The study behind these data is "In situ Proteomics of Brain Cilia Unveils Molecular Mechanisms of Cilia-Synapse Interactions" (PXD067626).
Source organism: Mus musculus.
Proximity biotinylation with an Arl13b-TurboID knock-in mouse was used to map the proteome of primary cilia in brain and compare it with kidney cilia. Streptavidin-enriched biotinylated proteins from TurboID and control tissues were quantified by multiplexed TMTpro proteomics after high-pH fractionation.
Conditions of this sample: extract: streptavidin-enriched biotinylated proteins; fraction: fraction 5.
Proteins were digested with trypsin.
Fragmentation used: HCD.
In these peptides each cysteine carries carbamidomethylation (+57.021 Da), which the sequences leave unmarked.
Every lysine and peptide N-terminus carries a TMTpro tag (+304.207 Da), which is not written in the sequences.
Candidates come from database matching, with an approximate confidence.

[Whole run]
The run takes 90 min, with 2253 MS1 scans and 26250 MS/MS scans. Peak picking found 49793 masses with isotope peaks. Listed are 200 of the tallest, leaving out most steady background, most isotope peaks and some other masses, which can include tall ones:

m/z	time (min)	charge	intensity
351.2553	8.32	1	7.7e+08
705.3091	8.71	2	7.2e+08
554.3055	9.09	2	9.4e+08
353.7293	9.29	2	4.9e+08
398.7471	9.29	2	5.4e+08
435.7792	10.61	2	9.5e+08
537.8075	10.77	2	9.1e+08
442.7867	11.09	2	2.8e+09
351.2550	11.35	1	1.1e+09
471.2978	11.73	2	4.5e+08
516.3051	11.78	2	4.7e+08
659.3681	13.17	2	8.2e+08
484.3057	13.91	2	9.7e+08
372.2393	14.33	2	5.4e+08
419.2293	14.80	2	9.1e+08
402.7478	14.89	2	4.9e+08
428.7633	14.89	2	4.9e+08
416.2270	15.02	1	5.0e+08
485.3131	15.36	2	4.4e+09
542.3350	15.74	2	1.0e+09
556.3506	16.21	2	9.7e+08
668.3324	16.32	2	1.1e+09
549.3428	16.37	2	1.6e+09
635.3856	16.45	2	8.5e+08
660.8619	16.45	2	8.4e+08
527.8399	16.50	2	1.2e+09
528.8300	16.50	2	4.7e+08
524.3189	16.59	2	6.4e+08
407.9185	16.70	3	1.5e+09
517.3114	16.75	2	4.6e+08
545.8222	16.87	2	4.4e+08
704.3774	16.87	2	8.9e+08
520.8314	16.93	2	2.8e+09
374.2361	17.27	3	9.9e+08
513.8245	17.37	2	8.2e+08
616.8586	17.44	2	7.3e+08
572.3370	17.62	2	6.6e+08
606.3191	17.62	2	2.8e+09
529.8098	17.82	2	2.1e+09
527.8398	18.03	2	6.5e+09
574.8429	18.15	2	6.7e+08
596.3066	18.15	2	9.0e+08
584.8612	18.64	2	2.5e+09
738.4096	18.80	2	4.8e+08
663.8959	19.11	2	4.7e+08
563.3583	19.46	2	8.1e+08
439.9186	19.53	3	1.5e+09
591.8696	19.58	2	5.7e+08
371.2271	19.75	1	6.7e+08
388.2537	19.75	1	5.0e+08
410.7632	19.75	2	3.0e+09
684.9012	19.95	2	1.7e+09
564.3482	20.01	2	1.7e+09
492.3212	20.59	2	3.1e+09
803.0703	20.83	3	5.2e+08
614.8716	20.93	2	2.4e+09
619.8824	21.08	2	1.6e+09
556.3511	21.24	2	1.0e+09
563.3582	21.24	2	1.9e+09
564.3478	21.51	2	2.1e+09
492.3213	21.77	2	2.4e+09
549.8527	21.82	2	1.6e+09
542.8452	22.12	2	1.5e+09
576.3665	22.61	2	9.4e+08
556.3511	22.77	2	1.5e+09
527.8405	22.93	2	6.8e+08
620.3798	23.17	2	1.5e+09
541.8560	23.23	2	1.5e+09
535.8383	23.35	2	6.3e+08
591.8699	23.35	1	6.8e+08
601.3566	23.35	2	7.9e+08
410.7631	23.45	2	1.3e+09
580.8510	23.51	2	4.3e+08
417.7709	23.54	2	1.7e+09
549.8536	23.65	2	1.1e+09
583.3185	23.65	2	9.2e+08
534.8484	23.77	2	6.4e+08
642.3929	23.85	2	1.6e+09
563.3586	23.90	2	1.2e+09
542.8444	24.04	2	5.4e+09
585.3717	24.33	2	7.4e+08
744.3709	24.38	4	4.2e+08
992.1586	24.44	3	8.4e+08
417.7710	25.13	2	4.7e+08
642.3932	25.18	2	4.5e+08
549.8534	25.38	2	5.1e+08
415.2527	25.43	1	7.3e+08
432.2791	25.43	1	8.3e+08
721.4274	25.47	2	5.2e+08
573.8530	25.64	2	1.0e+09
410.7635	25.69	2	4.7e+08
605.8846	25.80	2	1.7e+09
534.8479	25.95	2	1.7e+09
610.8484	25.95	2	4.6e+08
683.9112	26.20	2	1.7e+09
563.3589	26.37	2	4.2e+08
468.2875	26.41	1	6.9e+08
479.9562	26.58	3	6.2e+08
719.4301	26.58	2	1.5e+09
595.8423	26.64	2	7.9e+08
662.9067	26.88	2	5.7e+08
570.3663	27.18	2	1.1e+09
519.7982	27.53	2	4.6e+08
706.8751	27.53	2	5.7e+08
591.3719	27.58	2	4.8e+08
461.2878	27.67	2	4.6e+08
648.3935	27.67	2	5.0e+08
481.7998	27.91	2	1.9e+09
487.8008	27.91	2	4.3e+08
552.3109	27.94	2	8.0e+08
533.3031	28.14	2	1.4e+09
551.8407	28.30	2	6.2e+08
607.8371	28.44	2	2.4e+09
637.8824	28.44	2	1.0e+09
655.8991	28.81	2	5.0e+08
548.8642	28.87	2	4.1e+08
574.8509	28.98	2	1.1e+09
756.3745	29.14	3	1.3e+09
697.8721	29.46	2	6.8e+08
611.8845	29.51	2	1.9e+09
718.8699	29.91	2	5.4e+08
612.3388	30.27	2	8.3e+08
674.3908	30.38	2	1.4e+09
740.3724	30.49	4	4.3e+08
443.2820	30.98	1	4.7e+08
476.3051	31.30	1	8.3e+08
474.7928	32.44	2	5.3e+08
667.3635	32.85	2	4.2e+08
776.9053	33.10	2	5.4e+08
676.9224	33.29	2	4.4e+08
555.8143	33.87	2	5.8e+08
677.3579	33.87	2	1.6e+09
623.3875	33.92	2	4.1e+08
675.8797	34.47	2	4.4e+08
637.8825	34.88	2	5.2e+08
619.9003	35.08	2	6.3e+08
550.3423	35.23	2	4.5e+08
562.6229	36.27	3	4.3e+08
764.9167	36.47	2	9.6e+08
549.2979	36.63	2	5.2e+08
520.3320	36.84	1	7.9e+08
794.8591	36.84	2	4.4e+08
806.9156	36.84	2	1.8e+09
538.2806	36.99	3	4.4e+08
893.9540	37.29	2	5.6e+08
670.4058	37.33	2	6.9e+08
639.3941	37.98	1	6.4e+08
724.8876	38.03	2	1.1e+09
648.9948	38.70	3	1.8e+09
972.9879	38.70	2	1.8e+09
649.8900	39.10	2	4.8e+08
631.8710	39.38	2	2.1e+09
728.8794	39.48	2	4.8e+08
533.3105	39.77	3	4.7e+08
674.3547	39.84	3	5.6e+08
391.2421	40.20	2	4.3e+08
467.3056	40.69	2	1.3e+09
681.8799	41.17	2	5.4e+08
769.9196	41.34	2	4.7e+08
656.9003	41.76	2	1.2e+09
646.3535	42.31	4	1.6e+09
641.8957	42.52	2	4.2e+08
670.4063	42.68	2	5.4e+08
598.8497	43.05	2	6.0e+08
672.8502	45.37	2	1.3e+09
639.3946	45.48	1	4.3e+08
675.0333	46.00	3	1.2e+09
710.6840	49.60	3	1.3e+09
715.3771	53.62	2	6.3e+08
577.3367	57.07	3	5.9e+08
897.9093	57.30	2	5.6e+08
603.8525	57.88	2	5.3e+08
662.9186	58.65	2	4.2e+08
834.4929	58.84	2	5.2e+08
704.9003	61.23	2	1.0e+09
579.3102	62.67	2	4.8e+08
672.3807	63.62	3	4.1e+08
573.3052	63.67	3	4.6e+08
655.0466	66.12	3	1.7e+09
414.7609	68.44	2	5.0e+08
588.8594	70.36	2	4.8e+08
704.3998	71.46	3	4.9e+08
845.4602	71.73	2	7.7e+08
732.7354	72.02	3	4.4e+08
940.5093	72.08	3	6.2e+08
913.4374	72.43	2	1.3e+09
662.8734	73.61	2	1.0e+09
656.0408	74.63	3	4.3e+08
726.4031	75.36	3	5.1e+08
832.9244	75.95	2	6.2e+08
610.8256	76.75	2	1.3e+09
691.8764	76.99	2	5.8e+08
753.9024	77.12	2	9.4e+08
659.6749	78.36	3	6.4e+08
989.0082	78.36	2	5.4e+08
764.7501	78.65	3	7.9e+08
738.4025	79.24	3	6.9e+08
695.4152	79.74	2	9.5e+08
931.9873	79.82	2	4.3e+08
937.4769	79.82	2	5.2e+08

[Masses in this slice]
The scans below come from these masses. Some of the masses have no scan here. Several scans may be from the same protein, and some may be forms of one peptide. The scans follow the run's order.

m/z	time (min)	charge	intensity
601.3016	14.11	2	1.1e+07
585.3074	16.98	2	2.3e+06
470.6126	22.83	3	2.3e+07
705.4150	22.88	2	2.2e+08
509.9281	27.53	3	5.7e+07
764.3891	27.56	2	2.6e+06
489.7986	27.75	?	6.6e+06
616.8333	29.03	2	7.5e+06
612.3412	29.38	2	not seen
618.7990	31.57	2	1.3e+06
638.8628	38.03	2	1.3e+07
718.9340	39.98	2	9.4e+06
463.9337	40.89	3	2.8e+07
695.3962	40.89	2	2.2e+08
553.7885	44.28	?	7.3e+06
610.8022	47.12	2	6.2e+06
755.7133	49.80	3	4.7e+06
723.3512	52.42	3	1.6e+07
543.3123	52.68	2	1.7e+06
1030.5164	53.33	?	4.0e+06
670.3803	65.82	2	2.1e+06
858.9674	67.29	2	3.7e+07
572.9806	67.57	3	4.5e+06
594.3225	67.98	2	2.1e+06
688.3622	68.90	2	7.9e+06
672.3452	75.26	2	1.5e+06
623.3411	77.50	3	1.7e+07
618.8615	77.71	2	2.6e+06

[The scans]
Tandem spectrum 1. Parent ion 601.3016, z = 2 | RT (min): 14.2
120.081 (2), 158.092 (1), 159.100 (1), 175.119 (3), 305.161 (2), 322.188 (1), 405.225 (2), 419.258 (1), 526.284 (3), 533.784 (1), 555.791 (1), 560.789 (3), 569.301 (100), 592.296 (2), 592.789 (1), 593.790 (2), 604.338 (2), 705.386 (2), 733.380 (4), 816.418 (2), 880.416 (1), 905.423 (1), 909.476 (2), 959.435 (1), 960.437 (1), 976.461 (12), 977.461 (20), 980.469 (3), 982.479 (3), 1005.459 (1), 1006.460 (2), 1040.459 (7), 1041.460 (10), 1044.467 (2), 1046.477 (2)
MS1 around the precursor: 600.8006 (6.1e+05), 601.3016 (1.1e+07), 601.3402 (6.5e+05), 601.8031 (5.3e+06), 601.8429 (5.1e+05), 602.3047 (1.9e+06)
Peak annotations: 175.119 y1; 322.188 y2; 419.258 b1; 604.338 b3; 733.380 b4; 880.416 b5; 158.092 y1-NH3; 305.161 y2-NH3; 405.225 y3-CH4SO; 816.418 b5-CH4SO; 705.386 a4; 569.301 parent-CH4SO 2+; 592.296 parent-H2O 2+; 592.789 parent-NH3 2+; 120.081 imm F
Peptide matches: {"NANEM[Oxidation]FR": "fairly confident, 90%"}

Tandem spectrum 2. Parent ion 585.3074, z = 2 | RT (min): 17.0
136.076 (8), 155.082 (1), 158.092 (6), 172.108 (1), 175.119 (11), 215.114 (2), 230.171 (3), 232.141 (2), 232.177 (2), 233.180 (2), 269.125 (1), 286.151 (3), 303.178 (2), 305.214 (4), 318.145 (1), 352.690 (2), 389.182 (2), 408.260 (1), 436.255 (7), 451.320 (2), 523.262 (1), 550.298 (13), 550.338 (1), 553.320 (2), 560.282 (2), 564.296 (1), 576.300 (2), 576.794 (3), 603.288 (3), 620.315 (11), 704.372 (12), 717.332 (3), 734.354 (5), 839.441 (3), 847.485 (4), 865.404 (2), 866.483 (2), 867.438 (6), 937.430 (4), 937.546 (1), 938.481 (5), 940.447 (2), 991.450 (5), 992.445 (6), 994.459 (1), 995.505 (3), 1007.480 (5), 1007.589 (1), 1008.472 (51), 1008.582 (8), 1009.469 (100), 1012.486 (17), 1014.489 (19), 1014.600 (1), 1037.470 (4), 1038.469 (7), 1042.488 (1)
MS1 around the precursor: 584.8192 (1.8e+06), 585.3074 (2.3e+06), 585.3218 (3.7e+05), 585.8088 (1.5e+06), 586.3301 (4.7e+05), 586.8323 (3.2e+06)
Peak annotations: 175.119 y1; 232.141 y2; 303.178 y3; 523.262 y5; 620.315 y6; 734.354 y7; 436.255 b1; 550.298 b2; 704.372 b4; 867.438 b5; 938.481 b6; 158.092 y1-NH3; 215.114 y2-NH3; 286.151 y3-NH3; 603.288 y6-NH3; 717.332 y7-NH3; 408.260 a1; 839.441 a5; 576.300 parent-H2O 2+; 576.794 parent-NH3 2+; 269.125 internal-NPG; 318.145 internal-PGY; 389.182 internal-PGYA; 136.076 imm Y; 305.214 tag ion
Peptide matches: {"MNPGYAGR": "confident, 99%"}

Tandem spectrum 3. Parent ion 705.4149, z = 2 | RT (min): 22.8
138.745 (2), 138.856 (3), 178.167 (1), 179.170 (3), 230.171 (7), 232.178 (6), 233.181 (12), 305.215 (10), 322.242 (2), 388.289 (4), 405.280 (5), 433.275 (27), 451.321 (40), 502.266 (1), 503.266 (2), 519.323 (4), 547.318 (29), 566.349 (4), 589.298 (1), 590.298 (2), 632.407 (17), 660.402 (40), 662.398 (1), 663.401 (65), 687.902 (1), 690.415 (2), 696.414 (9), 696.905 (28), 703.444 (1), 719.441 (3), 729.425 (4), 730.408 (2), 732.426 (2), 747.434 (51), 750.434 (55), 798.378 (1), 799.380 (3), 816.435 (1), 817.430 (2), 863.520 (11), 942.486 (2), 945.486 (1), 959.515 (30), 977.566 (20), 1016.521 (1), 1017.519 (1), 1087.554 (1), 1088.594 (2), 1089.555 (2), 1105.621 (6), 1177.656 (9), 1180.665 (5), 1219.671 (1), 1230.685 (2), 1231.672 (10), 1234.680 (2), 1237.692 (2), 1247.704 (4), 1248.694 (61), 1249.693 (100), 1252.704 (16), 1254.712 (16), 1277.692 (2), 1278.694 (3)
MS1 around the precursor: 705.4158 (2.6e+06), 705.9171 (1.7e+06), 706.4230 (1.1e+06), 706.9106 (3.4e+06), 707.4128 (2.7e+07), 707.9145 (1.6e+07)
Peak annotations: 451.321 y1; 566.349 y2; 663.401 y3; 750.434 y4; 863.520 y5; 977.566 y6; 433.275 b1; 547.318 b2; 660.402 b3; 747.434 b4; 959.515 b6; 732.426 y4-H2O; 729.425 b4-H2O; 730.408 b4-NH3; 942.486 b6-NH3; 405.280 a1; 519.323 a2; 632.407 a3; 719.441 a4; 696.414 parent-H2O 2+; 696.905 parent-NH3 2+; 305.215 tag ion
Peptide matches: {"QNISPDK": "confident, 99%"}

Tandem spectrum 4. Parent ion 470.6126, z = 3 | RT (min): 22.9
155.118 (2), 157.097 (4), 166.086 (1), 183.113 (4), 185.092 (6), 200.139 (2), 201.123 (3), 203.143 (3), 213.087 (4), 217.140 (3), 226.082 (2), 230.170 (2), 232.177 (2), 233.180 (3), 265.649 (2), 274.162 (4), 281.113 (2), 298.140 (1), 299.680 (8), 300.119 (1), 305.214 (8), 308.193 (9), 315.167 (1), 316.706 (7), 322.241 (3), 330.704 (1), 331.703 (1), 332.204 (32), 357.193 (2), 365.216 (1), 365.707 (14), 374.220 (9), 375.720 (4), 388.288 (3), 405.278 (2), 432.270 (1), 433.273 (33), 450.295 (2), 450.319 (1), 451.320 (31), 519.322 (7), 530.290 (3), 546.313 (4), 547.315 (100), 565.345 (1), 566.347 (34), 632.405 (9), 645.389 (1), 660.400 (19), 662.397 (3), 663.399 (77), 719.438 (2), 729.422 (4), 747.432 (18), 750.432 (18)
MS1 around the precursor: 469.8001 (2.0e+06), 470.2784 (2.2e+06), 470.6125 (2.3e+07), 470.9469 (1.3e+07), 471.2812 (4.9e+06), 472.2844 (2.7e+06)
The same neutral mass as scan 3, at another charge and at about the same time. Recurring here: scan 3's b1, b2, b3, b4, y1, y2, y3 and y4.
Peak annotations: 451.320 y1; 566.347 y2; 663.399 y3; 332.204 y3 2+; 750.432 y4; 375.720 y4 2+; 433.273 b1; 547.315 b2; 660.400 b3; 747.432 b4; 645.389 y3-H2O; 530.290 b2-NH3; 729.422 b4-H2O; 405.278 a1; 519.322 a2; 632.405 a3; 719.438 a4; 157.097 internal-SP-CO; 183.113 internal-IS-H2O; 185.092 internal-SP; 201.123 internal-IS; 213.087 internal-PD; 300.119 internal-SPD; 315.167 internal-NIS; 305.214 tag ion
Peptide matches: {"QNISPDK": "confident, 99%"}

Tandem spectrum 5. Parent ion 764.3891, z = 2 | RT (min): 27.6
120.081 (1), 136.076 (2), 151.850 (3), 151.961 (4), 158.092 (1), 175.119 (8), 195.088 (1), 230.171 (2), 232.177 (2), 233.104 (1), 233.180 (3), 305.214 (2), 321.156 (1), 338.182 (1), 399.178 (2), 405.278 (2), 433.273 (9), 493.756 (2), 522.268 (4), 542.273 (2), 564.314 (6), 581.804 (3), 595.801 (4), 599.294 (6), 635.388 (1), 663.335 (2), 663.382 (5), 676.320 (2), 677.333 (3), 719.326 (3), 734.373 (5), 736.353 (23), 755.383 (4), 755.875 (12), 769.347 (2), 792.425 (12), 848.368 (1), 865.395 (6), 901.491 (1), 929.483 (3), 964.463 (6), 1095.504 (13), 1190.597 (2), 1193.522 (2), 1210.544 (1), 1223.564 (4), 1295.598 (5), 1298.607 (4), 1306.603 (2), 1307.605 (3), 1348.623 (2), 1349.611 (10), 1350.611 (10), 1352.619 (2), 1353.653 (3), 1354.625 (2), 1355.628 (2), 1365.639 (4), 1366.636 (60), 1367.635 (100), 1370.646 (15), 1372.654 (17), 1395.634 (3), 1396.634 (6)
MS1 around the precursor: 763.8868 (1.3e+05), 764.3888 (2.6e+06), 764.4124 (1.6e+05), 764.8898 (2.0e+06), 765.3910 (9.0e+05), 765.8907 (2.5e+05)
Peak annotations: 175.119 y1; 338.182 y2; 542.273 y4; 599.294 y5; 736.353 y6; 865.395 y7; 964.463 y8; 1095.504 y9; 433.273 b1; 564.314 b2; 663.382 b3; 792.425 b4; 929.483 b5; 493.756 b6 2+; 522.268 b7 2+; 1190.597 b8; 595.801 b8 2+; 1353.653 b9; 677.333 b9 2+; 158.092 y1-NH3; 321.156 y2-NH3; 719.326 y6-NH3; 848.368 y7-NH3; 405.278 a1; 635.388 a3; 901.491 a5; 755.383 parent-H2O 2+; 755.875 parent-NH3 2+; 399.178 internal-HGGF; 120.081 imm F; 136.076 imm Y; 305.214 tag ion
Peptide matches: {"QMVEHGGFYR": "confident, 99%"}

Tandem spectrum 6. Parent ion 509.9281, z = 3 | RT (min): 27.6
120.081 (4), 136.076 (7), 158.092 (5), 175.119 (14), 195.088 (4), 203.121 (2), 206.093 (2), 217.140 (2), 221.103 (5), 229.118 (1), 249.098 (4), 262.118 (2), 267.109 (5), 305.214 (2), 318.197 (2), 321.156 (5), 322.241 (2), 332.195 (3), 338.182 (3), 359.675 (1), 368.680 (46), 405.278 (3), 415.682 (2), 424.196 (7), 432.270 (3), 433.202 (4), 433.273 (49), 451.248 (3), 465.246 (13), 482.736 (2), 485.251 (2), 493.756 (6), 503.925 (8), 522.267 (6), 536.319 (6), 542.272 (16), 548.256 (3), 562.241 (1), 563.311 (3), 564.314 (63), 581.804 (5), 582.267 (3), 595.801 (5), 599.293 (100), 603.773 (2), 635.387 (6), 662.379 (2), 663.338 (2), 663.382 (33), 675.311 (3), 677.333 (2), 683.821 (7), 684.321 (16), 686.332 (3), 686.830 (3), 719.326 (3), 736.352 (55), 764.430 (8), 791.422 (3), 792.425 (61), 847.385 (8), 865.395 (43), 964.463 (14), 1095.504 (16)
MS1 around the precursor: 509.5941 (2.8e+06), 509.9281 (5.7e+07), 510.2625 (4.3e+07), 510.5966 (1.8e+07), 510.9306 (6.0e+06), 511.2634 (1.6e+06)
The same neutral mass as scan 5, in a different charge state and at about the same time. Shared peaks include that scan's y1, y2, y4, y5, y6, y7, y8 and y9.
Peak annotations: 175.119 y1; 338.182 y2; 485.251 y3; 542.272 y4; 599.293 y5; 736.352 y6; 368.680 y6 2+; 865.395 y7; 433.202 y7 2+; 964.463 y8; 482.736 y8 2+; 1095.504 y9; 548.256 y9 2+; 433.273 b1; 564.314 b2; 663.382 b3; 792.425 b4; 465.246 b5 2+; 493.756 b6 2+; 522.267 b7 2+; 595.801 b8 2+; 677.333 b9 2+; 158.092 y1-NH3; 321.156 y2-NH3; 582.267 y5-NH3; 719.326 y6-NH3; 847.385 y7-H2O; 424.196 y7-H2O 2+; 405.278 a1; 536.319 a2; 635.387 a3; 764.430 a4; 503.925 parent-H2O 3+; 195.088 internal-HG; 229.118 internal-VE; 249.098 internal-EH-H2O; 262.118 internal-GGF; 267.109 internal-EH; 120.081 imm F; 136.076 imm Y; 305.214 tag ion
Peptide matches: {"QMVEHGGFYR": "confident, 99%"}

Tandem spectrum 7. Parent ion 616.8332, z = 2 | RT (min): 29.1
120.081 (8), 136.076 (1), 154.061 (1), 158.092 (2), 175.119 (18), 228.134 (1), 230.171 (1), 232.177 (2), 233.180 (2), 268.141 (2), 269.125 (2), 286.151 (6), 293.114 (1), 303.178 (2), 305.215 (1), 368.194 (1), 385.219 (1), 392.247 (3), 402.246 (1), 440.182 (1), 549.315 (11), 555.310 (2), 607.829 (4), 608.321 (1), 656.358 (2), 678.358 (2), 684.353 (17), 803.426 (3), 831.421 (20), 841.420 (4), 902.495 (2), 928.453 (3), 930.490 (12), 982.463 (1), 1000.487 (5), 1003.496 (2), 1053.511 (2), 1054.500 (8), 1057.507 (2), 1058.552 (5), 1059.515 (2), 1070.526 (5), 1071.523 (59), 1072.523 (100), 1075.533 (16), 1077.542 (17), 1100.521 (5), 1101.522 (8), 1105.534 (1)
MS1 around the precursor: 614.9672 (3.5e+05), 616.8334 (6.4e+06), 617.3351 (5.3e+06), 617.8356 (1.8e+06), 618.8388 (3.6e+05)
Peak annotations: 175.119 y1; 303.178 y2; 402.246 y3; 549.315 y4; 678.358 y5; 841.420 y6; 392.247 b1; 555.310 b2; 684.353 b3; 831.421 b4; 930.490 b5; 1058.552 b6; 158.092 y1-NH3; 286.151 y2-NH3; 385.219 y3-NH3; 656.358 a3; 803.426 a4; 902.495 a5; 607.829 parent-H2O 2+; 608.321 parent-NH3 2+; 440.182 internal-YEF; 120.081 imm F; 136.076 imm Y; 305.215 tag ion
Peptide matches: {"SYEFVQR": "confident, 99%"}

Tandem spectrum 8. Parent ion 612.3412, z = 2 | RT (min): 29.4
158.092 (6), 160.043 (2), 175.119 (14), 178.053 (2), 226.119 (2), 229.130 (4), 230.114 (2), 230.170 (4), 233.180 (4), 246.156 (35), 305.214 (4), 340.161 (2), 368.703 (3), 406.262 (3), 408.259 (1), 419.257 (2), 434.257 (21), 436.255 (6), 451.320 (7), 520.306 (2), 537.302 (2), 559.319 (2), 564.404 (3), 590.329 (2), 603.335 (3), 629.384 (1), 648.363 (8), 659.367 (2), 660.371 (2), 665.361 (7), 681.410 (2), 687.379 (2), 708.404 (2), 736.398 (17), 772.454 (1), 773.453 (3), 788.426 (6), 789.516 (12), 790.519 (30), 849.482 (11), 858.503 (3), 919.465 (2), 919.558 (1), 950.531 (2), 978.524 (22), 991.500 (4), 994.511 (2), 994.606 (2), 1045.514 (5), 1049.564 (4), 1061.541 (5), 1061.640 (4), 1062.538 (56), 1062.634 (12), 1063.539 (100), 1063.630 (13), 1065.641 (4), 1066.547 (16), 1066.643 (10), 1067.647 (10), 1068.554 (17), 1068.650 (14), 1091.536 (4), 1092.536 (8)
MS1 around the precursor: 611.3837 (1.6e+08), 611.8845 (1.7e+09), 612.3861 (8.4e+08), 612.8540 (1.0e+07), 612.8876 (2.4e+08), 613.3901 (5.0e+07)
Peak annotations: 175.119 y1; 246.156 y2; 559.319 y5; 687.379 y6; 788.426 y7; 436.255 b1; 537.302 b2; 665.361 b3; 736.398 b4; 849.482 b5; 978.524 b6; 1049.564 b7; 158.092 y1-NH3; 229.130 y2-NH3; 408.259 a1; 708.404 a4; 950.531 a6; 603.335 parent-H2O 2+; 305.214 tag ion
Peptide matches: {"MTQALEAR": "confident, 99%"}

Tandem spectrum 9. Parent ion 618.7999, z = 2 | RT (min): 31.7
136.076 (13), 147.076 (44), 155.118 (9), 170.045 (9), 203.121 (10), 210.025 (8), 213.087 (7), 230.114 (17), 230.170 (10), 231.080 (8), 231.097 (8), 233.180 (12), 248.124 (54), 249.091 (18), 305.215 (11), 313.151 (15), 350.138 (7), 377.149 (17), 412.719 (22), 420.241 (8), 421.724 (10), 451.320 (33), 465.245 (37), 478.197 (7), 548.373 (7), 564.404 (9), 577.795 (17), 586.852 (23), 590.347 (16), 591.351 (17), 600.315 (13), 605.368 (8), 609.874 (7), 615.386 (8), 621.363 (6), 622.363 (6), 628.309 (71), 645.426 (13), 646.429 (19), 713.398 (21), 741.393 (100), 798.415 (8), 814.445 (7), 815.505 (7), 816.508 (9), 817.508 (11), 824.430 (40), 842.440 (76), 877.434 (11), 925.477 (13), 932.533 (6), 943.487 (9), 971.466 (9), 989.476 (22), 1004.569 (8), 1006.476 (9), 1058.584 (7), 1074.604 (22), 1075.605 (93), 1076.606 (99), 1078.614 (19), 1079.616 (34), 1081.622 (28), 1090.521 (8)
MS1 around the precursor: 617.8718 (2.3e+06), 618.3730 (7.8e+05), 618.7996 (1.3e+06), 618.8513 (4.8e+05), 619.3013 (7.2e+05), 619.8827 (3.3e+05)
Peak annotations: 147.076 y1; 248.124 y2; 465.245 b1; 628.309 b2; 741.393 b3; 842.440 b4; 989.476 b5; 1090.521 b6; 230.114 y2-H2O; 231.097 y2-NH3; 377.149 y3-H2O; 478.197 y4-H2O; 824.430 b4-H2O; 925.477 b5-CH4SO; 971.466 b5-H2O; 600.315 a2; 713.398 a3; 814.445 a4; 231.080 internal-TM[Oxidation]-H2O; 249.091 internal-TM[Oxidation]; 350.138 internal-TM[Oxidation]T; 136.076 imm Y; 305.215 tag ion
Peptide matches: {"CYLTM[Oxidation]TQ": "confident, 99%"}

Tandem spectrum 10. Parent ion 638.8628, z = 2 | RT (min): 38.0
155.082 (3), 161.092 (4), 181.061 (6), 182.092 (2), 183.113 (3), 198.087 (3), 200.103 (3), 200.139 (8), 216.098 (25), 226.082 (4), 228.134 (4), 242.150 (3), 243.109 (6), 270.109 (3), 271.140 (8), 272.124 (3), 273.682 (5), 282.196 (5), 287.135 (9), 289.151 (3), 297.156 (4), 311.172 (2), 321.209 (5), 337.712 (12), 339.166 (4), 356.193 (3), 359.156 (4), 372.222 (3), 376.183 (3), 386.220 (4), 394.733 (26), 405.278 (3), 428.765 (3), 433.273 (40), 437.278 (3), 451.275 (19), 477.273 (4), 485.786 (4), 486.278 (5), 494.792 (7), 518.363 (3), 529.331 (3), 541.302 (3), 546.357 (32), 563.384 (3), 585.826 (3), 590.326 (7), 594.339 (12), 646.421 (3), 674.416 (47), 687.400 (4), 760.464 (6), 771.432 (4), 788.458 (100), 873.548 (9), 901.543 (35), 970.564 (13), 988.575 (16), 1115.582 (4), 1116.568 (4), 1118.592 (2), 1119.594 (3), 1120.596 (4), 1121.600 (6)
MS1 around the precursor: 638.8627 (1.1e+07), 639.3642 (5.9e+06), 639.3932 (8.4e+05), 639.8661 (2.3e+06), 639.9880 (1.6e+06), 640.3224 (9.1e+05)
Peak annotations: 161.092 y2; 289.151 y3; 376.183 y4; 433.273 b1; 546.357 b2; 674.416 b3; 788.458 b4; 901.543 b5; 988.575 b6; 271.140 y3-H2O; 272.124 y3-NH3; 359.156 y4-NH3; 529.331 b2-NH3; 771.432 b4-NH3; 970.564 b6-H2O; 405.278 a1; 518.363 a2; 646.421 a3; 760.464 a4; 873.548 a5; 198.087 internal-SQ-H2O; 200.103 internal-QA; 200.139 internal-NI-CO; 216.098 internal-SQ; 228.134 internal-NI; 242.150 internal-LQ; 243.109 internal-QN; 287.135 internal-SQA; 356.193 internal-LQN
Peptide matches: {"QLQNISQAA": "confident, 99%"}

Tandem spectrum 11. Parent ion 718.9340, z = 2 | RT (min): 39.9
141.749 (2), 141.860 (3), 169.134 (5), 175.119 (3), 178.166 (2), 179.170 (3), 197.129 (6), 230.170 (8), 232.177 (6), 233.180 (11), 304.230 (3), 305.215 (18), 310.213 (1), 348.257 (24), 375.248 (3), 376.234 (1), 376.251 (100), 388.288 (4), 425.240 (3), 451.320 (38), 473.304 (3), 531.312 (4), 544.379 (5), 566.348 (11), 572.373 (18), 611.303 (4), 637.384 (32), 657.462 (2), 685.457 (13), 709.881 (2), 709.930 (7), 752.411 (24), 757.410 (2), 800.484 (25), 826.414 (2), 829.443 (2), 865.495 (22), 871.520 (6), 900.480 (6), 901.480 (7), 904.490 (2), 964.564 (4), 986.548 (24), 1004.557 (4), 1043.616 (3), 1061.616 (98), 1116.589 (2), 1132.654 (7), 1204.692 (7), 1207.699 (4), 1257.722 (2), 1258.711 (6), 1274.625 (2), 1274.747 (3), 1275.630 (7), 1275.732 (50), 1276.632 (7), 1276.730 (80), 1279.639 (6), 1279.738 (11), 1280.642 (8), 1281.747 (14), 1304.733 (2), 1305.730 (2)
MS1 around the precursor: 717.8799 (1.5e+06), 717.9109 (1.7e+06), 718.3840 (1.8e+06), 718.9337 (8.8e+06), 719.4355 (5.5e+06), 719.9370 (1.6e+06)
Peak annotations: 451.320 y1; 566.348 y2; 637.384 y3; 752.411 y4; 865.495 y5; 964.564 y6; 1061.616 y7; 531.312 y7 2+; 376.251 b1; 473.304 b2; 572.373 b3; 685.457 b4; 800.484 b5; 871.520 b6; 986.548 b7; 348.257 a1; 544.379 a3; 657.462 a4; 709.930 parent-H2O 2+; 169.134 internal-PV-CO; 197.129 internal-PV; 310.213 internal-PVI; 425.240 internal-PVID; 611.303 internal-PVIDAD; 305.215 tag ion
Peptide matches: {"APVIDADK": "confident, 99%"}

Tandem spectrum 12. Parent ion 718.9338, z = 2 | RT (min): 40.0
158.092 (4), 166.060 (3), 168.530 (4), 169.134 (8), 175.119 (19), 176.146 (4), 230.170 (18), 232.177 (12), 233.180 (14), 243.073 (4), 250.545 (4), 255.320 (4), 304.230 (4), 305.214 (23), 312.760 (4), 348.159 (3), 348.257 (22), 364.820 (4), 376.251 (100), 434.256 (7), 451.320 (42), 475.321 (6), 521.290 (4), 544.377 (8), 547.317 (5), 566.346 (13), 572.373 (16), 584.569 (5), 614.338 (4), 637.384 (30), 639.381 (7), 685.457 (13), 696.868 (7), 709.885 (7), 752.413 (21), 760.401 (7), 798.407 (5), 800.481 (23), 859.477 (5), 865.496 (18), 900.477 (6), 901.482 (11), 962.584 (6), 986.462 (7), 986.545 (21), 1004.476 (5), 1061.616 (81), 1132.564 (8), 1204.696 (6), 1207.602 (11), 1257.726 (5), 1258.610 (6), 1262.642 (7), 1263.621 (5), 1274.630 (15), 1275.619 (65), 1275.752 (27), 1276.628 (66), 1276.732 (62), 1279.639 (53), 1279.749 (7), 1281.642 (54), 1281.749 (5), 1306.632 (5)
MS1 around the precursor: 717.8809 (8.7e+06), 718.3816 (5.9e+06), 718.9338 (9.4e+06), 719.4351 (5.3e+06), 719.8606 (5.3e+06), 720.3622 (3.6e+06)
The same precursor as scan 11 and at about the same time. Shared peaks include that scan's b5, b7, y1, y2, y3, y4, y5 and y7.
Peak annotations: 451.320 y1; 566.346 y2; 637.384 y3; 752.413 y4; 865.496 y5; 1061.616 y7; 376.251 b1; 572.373 b3; 685.457 b4; 800.481 b5; 986.545 b7; 348.257 a1; 544.377 a3; 305.214 tag ion
Peptide matches: {"APVIDADK": "confident, 99%"}

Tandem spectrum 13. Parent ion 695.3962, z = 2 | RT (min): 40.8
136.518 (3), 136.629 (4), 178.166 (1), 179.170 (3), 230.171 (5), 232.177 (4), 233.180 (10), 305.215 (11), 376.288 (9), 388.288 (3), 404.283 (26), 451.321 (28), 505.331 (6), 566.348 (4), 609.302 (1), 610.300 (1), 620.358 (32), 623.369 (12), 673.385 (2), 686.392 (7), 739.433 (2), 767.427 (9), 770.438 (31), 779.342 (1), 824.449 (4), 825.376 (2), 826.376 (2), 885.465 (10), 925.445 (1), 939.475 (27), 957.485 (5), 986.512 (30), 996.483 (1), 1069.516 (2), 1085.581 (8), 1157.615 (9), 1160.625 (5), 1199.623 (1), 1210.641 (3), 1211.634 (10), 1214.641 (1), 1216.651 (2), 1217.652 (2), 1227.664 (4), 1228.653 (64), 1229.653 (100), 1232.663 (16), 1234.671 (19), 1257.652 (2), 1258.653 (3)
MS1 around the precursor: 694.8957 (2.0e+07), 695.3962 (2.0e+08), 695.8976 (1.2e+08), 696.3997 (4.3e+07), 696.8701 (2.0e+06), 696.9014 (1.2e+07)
Peak annotations: 451.321 y1; 566.348 y2; 623.369 y3; 770.438 y4; 885.465 y5; 986.512 y6; 404.283 b1; 505.331 b2; 620.358 b3; 767.427 b4; 824.449 b5; 939.475 b6; 376.288 a1; 739.433 a4; 686.392 parent-H2O 2+; 305.215 tag ion
Peptide matches: {"VTDFGDK": "confident, 99%"}

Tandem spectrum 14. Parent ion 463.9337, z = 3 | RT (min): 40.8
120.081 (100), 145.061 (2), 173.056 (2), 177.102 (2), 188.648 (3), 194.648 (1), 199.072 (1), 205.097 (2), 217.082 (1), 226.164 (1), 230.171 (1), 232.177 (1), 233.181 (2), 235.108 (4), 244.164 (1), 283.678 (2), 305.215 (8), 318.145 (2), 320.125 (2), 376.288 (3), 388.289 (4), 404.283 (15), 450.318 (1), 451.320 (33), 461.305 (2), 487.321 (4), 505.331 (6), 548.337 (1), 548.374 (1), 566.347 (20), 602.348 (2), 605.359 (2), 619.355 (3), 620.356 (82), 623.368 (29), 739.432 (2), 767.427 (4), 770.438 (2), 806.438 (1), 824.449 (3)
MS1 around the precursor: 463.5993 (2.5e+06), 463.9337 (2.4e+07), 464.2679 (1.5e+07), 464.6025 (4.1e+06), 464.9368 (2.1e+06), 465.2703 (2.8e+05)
The same neutral mass as scan 13, in a different charge state and at about the same time. Shared peaks include that scan's b2, b3, b4, b5, y1, y2, y3 and y4.
Peak annotations: 451.320 y1; 226.164 y1 2+; 566.347 y2; 283.678 y2 2+; 623.368 y3; 770.438 y4; 404.283 b1; 505.331 b2; 620.356 b3; 767.427 b4; 824.449 b5; 548.337 y2-H2O; 605.359 y3-H2O; 487.321 b2-H2O; 602.348 b3-H2O; 806.438 b5-H2O; 376.288 a1; 739.432 a4; 145.061 internal-GD-CO; 173.056 internal-GD; 177.102 internal-FG-CO; 199.072 internal-TD-H2O; 205.097 internal-FG; 217.082 internal-TD; 320.125 internal-DFG; 120.081 imm F; 305.215 tag ion
Peptide matches: {"VTDFGDK": "confident, 99%"}

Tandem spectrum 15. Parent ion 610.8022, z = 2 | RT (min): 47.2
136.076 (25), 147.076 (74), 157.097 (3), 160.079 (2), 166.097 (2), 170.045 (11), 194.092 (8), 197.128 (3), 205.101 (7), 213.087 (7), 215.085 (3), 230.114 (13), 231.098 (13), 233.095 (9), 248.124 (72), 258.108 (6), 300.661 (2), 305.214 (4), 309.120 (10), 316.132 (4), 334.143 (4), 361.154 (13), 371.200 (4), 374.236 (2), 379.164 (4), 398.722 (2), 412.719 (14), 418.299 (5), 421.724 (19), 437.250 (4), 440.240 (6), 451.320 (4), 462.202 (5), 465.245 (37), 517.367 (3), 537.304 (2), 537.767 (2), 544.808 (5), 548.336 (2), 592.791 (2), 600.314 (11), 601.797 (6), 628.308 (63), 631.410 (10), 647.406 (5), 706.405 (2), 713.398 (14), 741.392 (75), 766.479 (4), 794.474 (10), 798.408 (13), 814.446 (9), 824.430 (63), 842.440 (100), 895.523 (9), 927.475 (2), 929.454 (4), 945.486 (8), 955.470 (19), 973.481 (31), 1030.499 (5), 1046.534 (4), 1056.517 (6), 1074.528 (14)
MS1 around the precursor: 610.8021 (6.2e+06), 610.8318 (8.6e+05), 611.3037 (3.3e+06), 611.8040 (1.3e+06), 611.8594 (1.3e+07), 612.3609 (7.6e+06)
Relative to scan 9, this peptide measures about 16.00 Da lighter. Shared peaks include that scan's b1, b2, b3, b4, y1 and y2. Moved by the same mass: that scan's b5 to 973.481, b6 to 1074.528.
Peak annotations: 147.076 y1; 248.124 y2; 379.164 y3; 465.245 b1; 628.308 b2; 741.392 b3; 842.440 b4; 973.481 b5; 1074.528 b6; 230.114 y2-H2O; 231.098 y2-NH3; 361.154 y3-H2O; 462.202 y4-H2O; 824.430 b4-H2O; 955.470 b5-H2O; 1056.517 b6-H2O; 437.250 a1; 600.314 a2; 713.398 a3; 814.446 a4; 945.486 a5; 1046.534 a6; 601.797 parent-H2O 2+; 205.101 internal-TM-CO; 215.085 internal-TM-H2O; 233.095 internal-TM; 316.132 internal-TMT-H2O; 334.143 internal-TMT; 136.076 imm Y; 305.214 tag ion
Peptide matches: {"CYLTMTQ": "confident, 99%"}

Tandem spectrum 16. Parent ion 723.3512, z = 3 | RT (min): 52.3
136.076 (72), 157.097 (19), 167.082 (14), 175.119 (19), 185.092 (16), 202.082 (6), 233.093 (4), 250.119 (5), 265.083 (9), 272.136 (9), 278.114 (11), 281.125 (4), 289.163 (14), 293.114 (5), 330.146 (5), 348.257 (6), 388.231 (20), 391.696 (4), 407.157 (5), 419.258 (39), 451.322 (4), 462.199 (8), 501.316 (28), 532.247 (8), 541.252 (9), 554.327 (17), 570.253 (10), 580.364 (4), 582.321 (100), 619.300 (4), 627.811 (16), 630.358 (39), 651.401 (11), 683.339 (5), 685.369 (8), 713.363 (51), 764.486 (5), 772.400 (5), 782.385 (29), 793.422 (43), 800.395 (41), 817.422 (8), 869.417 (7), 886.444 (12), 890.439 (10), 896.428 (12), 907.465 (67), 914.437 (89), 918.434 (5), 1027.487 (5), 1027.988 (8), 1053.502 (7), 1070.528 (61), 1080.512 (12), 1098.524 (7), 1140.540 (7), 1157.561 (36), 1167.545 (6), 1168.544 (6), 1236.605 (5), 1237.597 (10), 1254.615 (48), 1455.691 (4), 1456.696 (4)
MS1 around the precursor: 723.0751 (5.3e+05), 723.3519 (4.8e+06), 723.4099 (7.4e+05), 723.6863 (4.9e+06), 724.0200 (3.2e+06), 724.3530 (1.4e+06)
Peak annotations: 175.119 y1; 289.163 y2; 388.231 y3; 501.316 y4; 630.358 y5; 793.422 y6; 907.465 y7; 1070.528 y8; 1157.561 y9; 1254.615 y10; 627.811 y10 2+; 1455.691 y12; 419.258 b1; 582.321 b2; 713.363 b3; 800.395 b4; 914.437 b5; 1098.524 b7; 272.136 y2-NH3; 890.439 y7-NH3; 1053.502 y8-NH3; 1140.540 y9-NH3; 1236.605 y10-H2O; 1237.597 y10-NH3; 619.300 y10-NH3 2+; 782.385 b4-H2O; 896.428 b5-H2O; 1080.512 b7-H2O; 554.327 a2; 685.369 a3; 772.400 a4; 886.444 a5; 157.097 internal-PS-CO; 167.082 internal-PS-H2O; 185.092 internal-PS; 202.082 internal-SN; 250.119 internal-YN-CO; 278.114 internal-YN; 293.114 internal-YE; 407.157 internal-NYE; 462.199 internal-NPSY; 136.076 imm Y; 1456.696 y12 iso1
Peptide matches: {"NYMSNPSYNYEIVNR": "confident, 99%"}

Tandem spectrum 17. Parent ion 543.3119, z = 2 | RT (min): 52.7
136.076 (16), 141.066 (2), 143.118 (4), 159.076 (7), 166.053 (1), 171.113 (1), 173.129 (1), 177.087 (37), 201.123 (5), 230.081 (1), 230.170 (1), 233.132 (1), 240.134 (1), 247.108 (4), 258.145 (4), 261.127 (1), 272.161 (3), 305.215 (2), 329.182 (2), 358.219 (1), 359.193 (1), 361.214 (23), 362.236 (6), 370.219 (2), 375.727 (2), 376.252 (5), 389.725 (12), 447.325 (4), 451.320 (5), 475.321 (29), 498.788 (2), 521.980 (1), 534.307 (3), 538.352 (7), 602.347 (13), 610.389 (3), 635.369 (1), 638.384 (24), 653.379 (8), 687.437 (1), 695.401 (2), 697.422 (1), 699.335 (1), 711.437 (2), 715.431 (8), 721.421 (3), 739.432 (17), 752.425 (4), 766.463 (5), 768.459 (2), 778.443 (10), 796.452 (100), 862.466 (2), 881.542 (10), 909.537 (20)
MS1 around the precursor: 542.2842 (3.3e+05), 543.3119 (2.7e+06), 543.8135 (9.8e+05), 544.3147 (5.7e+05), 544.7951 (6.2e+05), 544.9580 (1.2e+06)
Peak annotations: 177.087 y2; 362.236 b1; 475.321 b2; 638.384 b3; 739.432 b4; 796.452 b5; 909.537 b6; 159.076 y2-H2O; 272.161 y3-H2O; 329.182 y4-H2O; 721.421 b4-H2O; 778.443 b5-H2O; 447.325 a2; 610.389 a3; 711.437 a4; 768.459 a5; 881.542 a6; 534.307 parent-H2O 2+; 143.118 internal-GL-CO; 171.113 internal-GL; 173.129 internal-LS-CO; 201.123 internal-LS; 240.134 internal-GLS-H2O; 258.145 internal-GLS; 359.193 internal-TGLS; 136.076 imm Y; 305.215 tag ion
Peptide matches: {"GIYTGLSA": "confident, 99%"}

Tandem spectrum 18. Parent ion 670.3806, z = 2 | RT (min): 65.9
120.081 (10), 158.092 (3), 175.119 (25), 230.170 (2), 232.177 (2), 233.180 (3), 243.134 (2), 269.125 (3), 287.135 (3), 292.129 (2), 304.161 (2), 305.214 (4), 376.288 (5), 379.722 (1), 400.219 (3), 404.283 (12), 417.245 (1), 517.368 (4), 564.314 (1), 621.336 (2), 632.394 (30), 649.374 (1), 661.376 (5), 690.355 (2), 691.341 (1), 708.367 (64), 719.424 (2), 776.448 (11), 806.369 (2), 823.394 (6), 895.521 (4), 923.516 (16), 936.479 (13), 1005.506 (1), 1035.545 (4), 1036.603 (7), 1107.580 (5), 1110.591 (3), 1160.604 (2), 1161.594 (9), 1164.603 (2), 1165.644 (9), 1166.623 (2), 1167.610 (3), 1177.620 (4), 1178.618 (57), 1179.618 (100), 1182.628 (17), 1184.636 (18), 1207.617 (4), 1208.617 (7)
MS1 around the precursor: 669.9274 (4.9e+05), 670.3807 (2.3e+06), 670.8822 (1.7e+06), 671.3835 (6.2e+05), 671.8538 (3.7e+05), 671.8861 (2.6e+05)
Peak annotations: 175.119 y1; 304.161 y2; 417.245 y3; 564.314 y4; 621.336 y5; 708.367 y6; 823.394 y7; 936.479 y8; 404.283 b1; 517.368 b2; 632.394 b3; 719.424 b4; 776.448 b5; 923.516 b6; 1036.603 b7; 1165.644 b8; 158.092 y1-NH3; 287.135 y2-NH3; 400.219 y3-NH3; 690.355 y6-H2O; 691.341 y6-NH3; 806.369 y7-NH3; 376.288 a1; 895.521 a6; 661.376 parent-H2O 2+; 243.134 internal-LE; 292.129 internal-SGF; 120.081 imm F; 305.214 tag ion
Peptide matches: {"VLDSGFLER": "confident, 99%"}

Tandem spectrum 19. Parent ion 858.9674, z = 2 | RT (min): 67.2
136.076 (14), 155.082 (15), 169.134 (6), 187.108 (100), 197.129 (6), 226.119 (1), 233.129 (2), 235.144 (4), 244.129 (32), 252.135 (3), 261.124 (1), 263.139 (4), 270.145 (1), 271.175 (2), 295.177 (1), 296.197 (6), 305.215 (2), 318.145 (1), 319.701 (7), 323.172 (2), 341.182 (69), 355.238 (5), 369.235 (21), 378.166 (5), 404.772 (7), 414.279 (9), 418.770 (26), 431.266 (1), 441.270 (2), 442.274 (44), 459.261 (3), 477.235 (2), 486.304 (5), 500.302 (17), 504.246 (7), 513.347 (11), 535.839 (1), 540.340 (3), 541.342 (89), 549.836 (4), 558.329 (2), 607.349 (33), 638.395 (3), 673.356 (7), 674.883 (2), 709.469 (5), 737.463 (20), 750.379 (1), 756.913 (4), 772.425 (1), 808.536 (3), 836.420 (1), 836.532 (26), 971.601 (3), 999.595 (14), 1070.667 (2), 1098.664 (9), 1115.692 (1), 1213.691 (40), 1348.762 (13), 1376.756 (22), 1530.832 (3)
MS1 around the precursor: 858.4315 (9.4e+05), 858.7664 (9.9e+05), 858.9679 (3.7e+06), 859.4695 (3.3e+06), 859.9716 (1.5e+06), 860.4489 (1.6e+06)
Peak annotations: 187.108 y2; 244.129 y3; 341.182 y4; 504.246 y5; 442.274 b1; 541.342 b2; 638.395 b3; 737.463 b4; 836.532 b5; 999.595 b6; 500.302 b6 2+; 1098.664 b7; 549.836 b7 2+; 1213.691 b8; 607.349 b8 2+; 1376.756 b9; 1530.832 b11; 226.119 y3-H2O; 323.172 y4-H2O; 756.913 b11-H2O 2+; 414.279 a1; 513.347 a2; 709.469 a4; 808.536 a5; 971.601 a6; 1070.667 a7; 1348.762 a9; 155.082 internal-PG; 169.134 internal-VP-CO; 197.129 internal-VP; 233.129 internal-YP-CO; 235.144 internal-VY-CO; 252.135 internal-PGP; 261.124 internal-YP; 263.139 internal-VY; 296.197 internal-VPV; 318.145 internal-YPG; 378.166 internal-YVD; 459.261 internal-PVVY; 477.235 internal-VYVD; 558.329 internal-PVVYV; 673.356 internal-PVVYVD; 136.076 imm Y; 305.215 tag ion
Peptide matches: {"HVPVVYVDYPGPA": "confident, 99%"}

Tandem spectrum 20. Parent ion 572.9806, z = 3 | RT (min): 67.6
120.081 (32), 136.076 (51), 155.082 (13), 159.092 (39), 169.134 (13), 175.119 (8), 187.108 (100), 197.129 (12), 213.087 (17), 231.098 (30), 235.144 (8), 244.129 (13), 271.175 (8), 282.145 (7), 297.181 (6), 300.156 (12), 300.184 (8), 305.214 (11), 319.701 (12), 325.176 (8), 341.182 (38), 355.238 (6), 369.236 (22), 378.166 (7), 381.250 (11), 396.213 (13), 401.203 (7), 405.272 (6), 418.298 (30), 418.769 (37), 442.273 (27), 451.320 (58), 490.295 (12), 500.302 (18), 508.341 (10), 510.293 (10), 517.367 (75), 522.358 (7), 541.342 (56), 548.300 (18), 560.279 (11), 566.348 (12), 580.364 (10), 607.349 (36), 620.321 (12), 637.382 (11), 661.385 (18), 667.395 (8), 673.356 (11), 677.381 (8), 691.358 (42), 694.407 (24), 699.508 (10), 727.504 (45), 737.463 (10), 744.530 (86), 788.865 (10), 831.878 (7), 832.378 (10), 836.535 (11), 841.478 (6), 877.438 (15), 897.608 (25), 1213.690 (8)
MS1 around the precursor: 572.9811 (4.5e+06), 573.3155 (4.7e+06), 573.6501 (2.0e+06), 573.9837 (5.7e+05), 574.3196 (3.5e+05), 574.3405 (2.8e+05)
The same neutral mass as scan 19, in a different charge state and at about the same time. The peaks in common include scan 19's b4, b5, b6 2+, b8, b8 2+, y2, y3 and y4.
Peak annotations: 187.108 y2; 244.129 y3; 341.182 y4; 442.273 b1; 541.342 b2; 271.175 b2 2+; 319.701 b3 2+; 737.463 b4; 369.236 b4 2+; 836.535 b5; 418.769 b5 2+; 500.302 b6 2+; 1213.690 b8; 607.349 b8 2+; 378.166 internal-YVD; 673.356 internal-PVVYVD; 136.076 imm Y; 305.214 tag ion
Peptide matches: {"HVPVVYVDYPGPA": "confident, 99%"}

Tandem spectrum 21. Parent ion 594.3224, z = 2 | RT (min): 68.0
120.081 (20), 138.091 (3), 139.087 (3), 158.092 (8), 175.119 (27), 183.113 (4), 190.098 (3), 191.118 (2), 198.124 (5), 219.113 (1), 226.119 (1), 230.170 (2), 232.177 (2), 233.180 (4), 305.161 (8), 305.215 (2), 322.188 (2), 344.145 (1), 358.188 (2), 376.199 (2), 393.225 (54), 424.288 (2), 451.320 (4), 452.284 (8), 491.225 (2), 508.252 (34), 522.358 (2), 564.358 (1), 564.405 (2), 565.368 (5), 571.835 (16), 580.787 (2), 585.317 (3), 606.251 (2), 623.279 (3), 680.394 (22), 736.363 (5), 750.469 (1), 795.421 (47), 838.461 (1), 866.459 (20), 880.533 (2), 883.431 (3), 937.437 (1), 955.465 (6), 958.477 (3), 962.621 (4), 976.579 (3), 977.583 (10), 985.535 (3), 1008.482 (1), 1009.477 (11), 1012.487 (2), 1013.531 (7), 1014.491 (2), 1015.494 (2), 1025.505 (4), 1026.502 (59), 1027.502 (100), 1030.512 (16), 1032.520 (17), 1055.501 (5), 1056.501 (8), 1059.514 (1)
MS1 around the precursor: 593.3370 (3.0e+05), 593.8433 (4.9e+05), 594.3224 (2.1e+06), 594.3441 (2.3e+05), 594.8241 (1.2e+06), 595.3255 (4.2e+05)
Peak annotations: 175.119 y1; 322.188 y2; 393.225 y3; 508.252 y4; 623.279 y5; 736.363 y6; 452.284 b1; 565.368 b2; 680.394 b3; 795.421 b4; 866.459 b5; 1013.531 b6; 158.092 y1-NH3; 305.161 y2-NH3; 376.199 y3-NH3; 491.225 y4-NH3; 606.251 y5-NH3; 424.288 a1; 838.461 a5; 985.535 a6; 585.317 parent-H2O 2+; 191.118 internal-AF-CO; 219.113 internal-AF; 344.145 internal-LDD; 120.081 imm F; 305.215 tag ion
Peptide matches: {"FLDDAFR": "confident, 99%"}

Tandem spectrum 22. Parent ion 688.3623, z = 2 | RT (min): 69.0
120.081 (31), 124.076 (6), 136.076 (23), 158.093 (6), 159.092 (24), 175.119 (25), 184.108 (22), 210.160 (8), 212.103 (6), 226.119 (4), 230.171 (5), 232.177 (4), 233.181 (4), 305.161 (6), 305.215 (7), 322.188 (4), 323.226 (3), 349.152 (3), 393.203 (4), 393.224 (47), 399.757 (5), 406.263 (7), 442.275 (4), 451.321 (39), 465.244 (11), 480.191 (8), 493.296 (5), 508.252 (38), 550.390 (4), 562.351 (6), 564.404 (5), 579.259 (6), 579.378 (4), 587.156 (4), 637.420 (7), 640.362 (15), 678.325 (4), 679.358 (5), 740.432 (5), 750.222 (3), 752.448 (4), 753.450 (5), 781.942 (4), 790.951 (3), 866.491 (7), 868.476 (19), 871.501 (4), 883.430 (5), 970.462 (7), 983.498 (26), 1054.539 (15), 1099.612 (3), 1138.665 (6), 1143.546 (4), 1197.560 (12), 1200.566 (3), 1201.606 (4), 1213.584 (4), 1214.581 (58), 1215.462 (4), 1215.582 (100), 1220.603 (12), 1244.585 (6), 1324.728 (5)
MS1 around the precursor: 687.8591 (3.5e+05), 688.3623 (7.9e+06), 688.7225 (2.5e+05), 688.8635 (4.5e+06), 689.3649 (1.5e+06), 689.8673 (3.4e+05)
Compared with scan 21, the neutral mass is about 188.08 Da heavier. Recurring here: scan 21's y1, y2, y3 and y4. Shifted by that mass: scan 21's b1 to 640.362 (b3 here), b2 to 753.450 (b4 here), b3 to 868.476 (b5 here), b4 to 983.498 (b6 here), b5 to 1054.539 (b7 here).
Peak annotations: 175.119 y1; 322.188 y2; 393.224 y3; 508.252 y4; 883.430 y7; 970.462 y8; 406.263 b1; 493.296 b2; 640.362 b3; 753.450 b4; 868.476 b5; 983.498 b6; 1054.539 b7; 1201.606 b8; 158.093 y1-NH3; 305.161 y2-NH3; 679.358 parent-H2O 2+; 120.081 imm F; 305.215 tag ion
Peptide matches: {"TSFLDDAFR": "confident, 99%"}

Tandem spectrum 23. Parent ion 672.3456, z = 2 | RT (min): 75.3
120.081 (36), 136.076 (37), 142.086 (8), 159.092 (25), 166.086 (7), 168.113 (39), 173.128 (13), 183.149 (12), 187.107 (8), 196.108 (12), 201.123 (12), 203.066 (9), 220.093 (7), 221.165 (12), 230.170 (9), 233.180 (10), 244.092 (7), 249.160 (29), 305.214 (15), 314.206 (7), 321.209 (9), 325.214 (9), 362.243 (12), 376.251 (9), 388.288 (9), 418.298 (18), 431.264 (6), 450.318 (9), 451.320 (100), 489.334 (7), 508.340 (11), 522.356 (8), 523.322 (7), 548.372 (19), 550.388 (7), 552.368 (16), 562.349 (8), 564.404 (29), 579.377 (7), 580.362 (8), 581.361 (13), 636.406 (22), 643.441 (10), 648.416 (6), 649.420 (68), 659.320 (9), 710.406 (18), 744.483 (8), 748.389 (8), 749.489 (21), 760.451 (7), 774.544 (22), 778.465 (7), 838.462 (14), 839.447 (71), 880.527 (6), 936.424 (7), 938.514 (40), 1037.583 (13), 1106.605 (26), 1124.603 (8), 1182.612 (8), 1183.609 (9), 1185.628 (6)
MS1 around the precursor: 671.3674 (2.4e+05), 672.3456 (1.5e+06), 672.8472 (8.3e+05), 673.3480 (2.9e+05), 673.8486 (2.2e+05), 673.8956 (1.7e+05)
Peak annotations: 220.093 y2; 418.298 b1; 489.334 b2; 636.406 b3; 749.489 b4; 880.527 b5; 1124.603 b7; 203.066 y2-NH3; 120.081 imm F; 305.214 tag ion
Peptide matches: {"IAFIMDESN": "leaning, 70%"}

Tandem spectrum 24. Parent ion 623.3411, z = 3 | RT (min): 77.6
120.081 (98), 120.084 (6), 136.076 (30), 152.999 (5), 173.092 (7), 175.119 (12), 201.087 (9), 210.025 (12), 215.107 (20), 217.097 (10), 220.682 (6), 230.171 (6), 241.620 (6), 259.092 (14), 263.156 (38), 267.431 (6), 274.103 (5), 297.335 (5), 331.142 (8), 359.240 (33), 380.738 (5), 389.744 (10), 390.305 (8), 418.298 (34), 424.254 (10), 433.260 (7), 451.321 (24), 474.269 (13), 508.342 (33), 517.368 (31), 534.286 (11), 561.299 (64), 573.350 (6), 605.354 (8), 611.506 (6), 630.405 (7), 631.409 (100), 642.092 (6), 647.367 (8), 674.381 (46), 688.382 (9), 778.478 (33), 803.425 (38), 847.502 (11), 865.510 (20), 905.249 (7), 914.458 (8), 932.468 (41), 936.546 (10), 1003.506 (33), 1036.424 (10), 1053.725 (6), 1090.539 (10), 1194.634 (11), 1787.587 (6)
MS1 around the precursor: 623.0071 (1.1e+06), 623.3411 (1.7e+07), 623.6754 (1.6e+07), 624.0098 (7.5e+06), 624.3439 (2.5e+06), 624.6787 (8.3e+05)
Peak annotations: 175.119 y1; 359.240 y3; 474.269 y4; 561.299 y5; 674.381 y6; 803.425 y7; 932.468 y8; 1003.506 y9; 1090.539 y10; 418.298 b1; 517.368 b2; 631.409 b3; 778.478 b4; 865.510 b5; 936.546 b6; 1194.634 b8; 914.458 y8-H2O; 847.502 b5-H2O; 390.305 a1; 173.092 internal-AE-CO; 201.087 internal-AE; 259.092 internal-EE; 274.103 internal-SDA; 120.081 imm F
Peptide matches: {"IVNFSAEEISDAIR": "confident, 99%"}

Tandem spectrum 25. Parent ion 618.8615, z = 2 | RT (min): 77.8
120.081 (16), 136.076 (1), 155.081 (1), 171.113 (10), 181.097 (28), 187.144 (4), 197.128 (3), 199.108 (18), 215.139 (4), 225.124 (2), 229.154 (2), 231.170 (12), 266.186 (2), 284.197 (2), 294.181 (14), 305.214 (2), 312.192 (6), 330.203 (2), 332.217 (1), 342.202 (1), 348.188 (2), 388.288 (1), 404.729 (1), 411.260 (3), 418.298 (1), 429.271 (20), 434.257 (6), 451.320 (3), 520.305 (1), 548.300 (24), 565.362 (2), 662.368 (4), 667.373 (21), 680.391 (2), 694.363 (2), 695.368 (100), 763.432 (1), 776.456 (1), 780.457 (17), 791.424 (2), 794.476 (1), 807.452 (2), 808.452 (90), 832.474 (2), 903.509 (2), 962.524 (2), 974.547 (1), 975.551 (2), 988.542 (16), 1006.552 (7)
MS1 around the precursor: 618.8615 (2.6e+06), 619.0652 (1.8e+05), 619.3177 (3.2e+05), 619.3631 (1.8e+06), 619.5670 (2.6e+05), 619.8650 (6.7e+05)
Peak annotations: 231.170 y2; 332.217 y3; 429.271 y4; 434.257 b1; 548.300 b2; 695.368 b3; 808.452 b4; 1006.552 b6; 411.260 y4-H2O; 791.424 b4-NH3; 988.542 b6-H2O; 520.305 a2; 667.373 a3; 780.457 a4; 171.113 internal-PT-CO; 181.097 internal-PT-H2O; 187.144 internal-TI-CO; 197.128 internal-TI-H2O; 199.108 internal-PT; 215.139 internal-TI; 294.181 internal-IPT-H2O; 312.192 internal-IPT; 120.081 imm F; 305.214 tag ion
Peptide matches: {"ENFIPTIV": "confident, 99%"}

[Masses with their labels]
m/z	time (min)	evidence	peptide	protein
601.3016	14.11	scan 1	NANEM[Oxidation]FR	Dync1h1
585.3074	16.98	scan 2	MNPGYAGR	Dync1h1 (or a close relative)
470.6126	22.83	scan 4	QNISPDK	Dync1h1
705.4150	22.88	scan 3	QNISPDK	Dync1h1
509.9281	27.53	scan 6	QMVEHGGFYR	Dync1h1
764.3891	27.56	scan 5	QMVEHGGFYR	Dync1h1
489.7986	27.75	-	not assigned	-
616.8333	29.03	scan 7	SYEFVQR	Dync1h1
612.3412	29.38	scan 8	MTQALEAR	Dync1h1
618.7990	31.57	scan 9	CYLTM[Oxidation]TQ	Dync1h1
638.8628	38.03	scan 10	QLQNISQAA	Dync1h1
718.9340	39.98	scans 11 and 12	APVIDADK	Dync1h1
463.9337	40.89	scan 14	VTDFGDK	Dync1h1
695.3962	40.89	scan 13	VTDFGDK	Dync1h1
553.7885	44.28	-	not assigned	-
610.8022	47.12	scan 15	CYLTMTQ	Dync1h1
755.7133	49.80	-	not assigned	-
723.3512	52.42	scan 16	NYMSNPSYNYEIVNR	Dync1h1
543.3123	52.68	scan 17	GIYTGLSA	Slc25a11
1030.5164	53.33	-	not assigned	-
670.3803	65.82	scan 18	VLDSGFLER	Dync1h1
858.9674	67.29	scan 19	HVPVVYVDYPGPA	Dync1h1
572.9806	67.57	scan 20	HVPVVYVDYPGPA	Dync1h1
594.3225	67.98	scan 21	FLDDAFR	Dync1h1 (or a close relative)
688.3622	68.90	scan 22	TSFLDDAFR	Dync1h1
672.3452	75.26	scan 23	IAFIMDESN (uncertain)	Dync1h1, if the peptide is right
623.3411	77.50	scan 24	IVNFSAEEISDAIR	Dync1h1
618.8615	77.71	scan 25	ENFIPTIV	Dync1h1

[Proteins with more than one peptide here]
- Scans 1, 2, 3, 4, 5, 6, 7, 8, 9, 10, 11, 12, 13, 14, 15, 16, 18, 19, 20, 21, 22, 24 and 25: 17 peptides of Cytoplasmic dynein 1 heavy chain 1 (Dync1h1, Q9JHU4). These scans cover residues 120-127, 227-233, 575-581, 1380-1386, 1886-1897, 2016-2023, 2683-2692, 2728-2740, 2997-3005, 3343-3362, 3368-3382, 3610-3618, 4229-4235 and 4486-4494 of its 4644 residues. 2 of the peptides could also come from a close relative. Scan 23 may belong here too.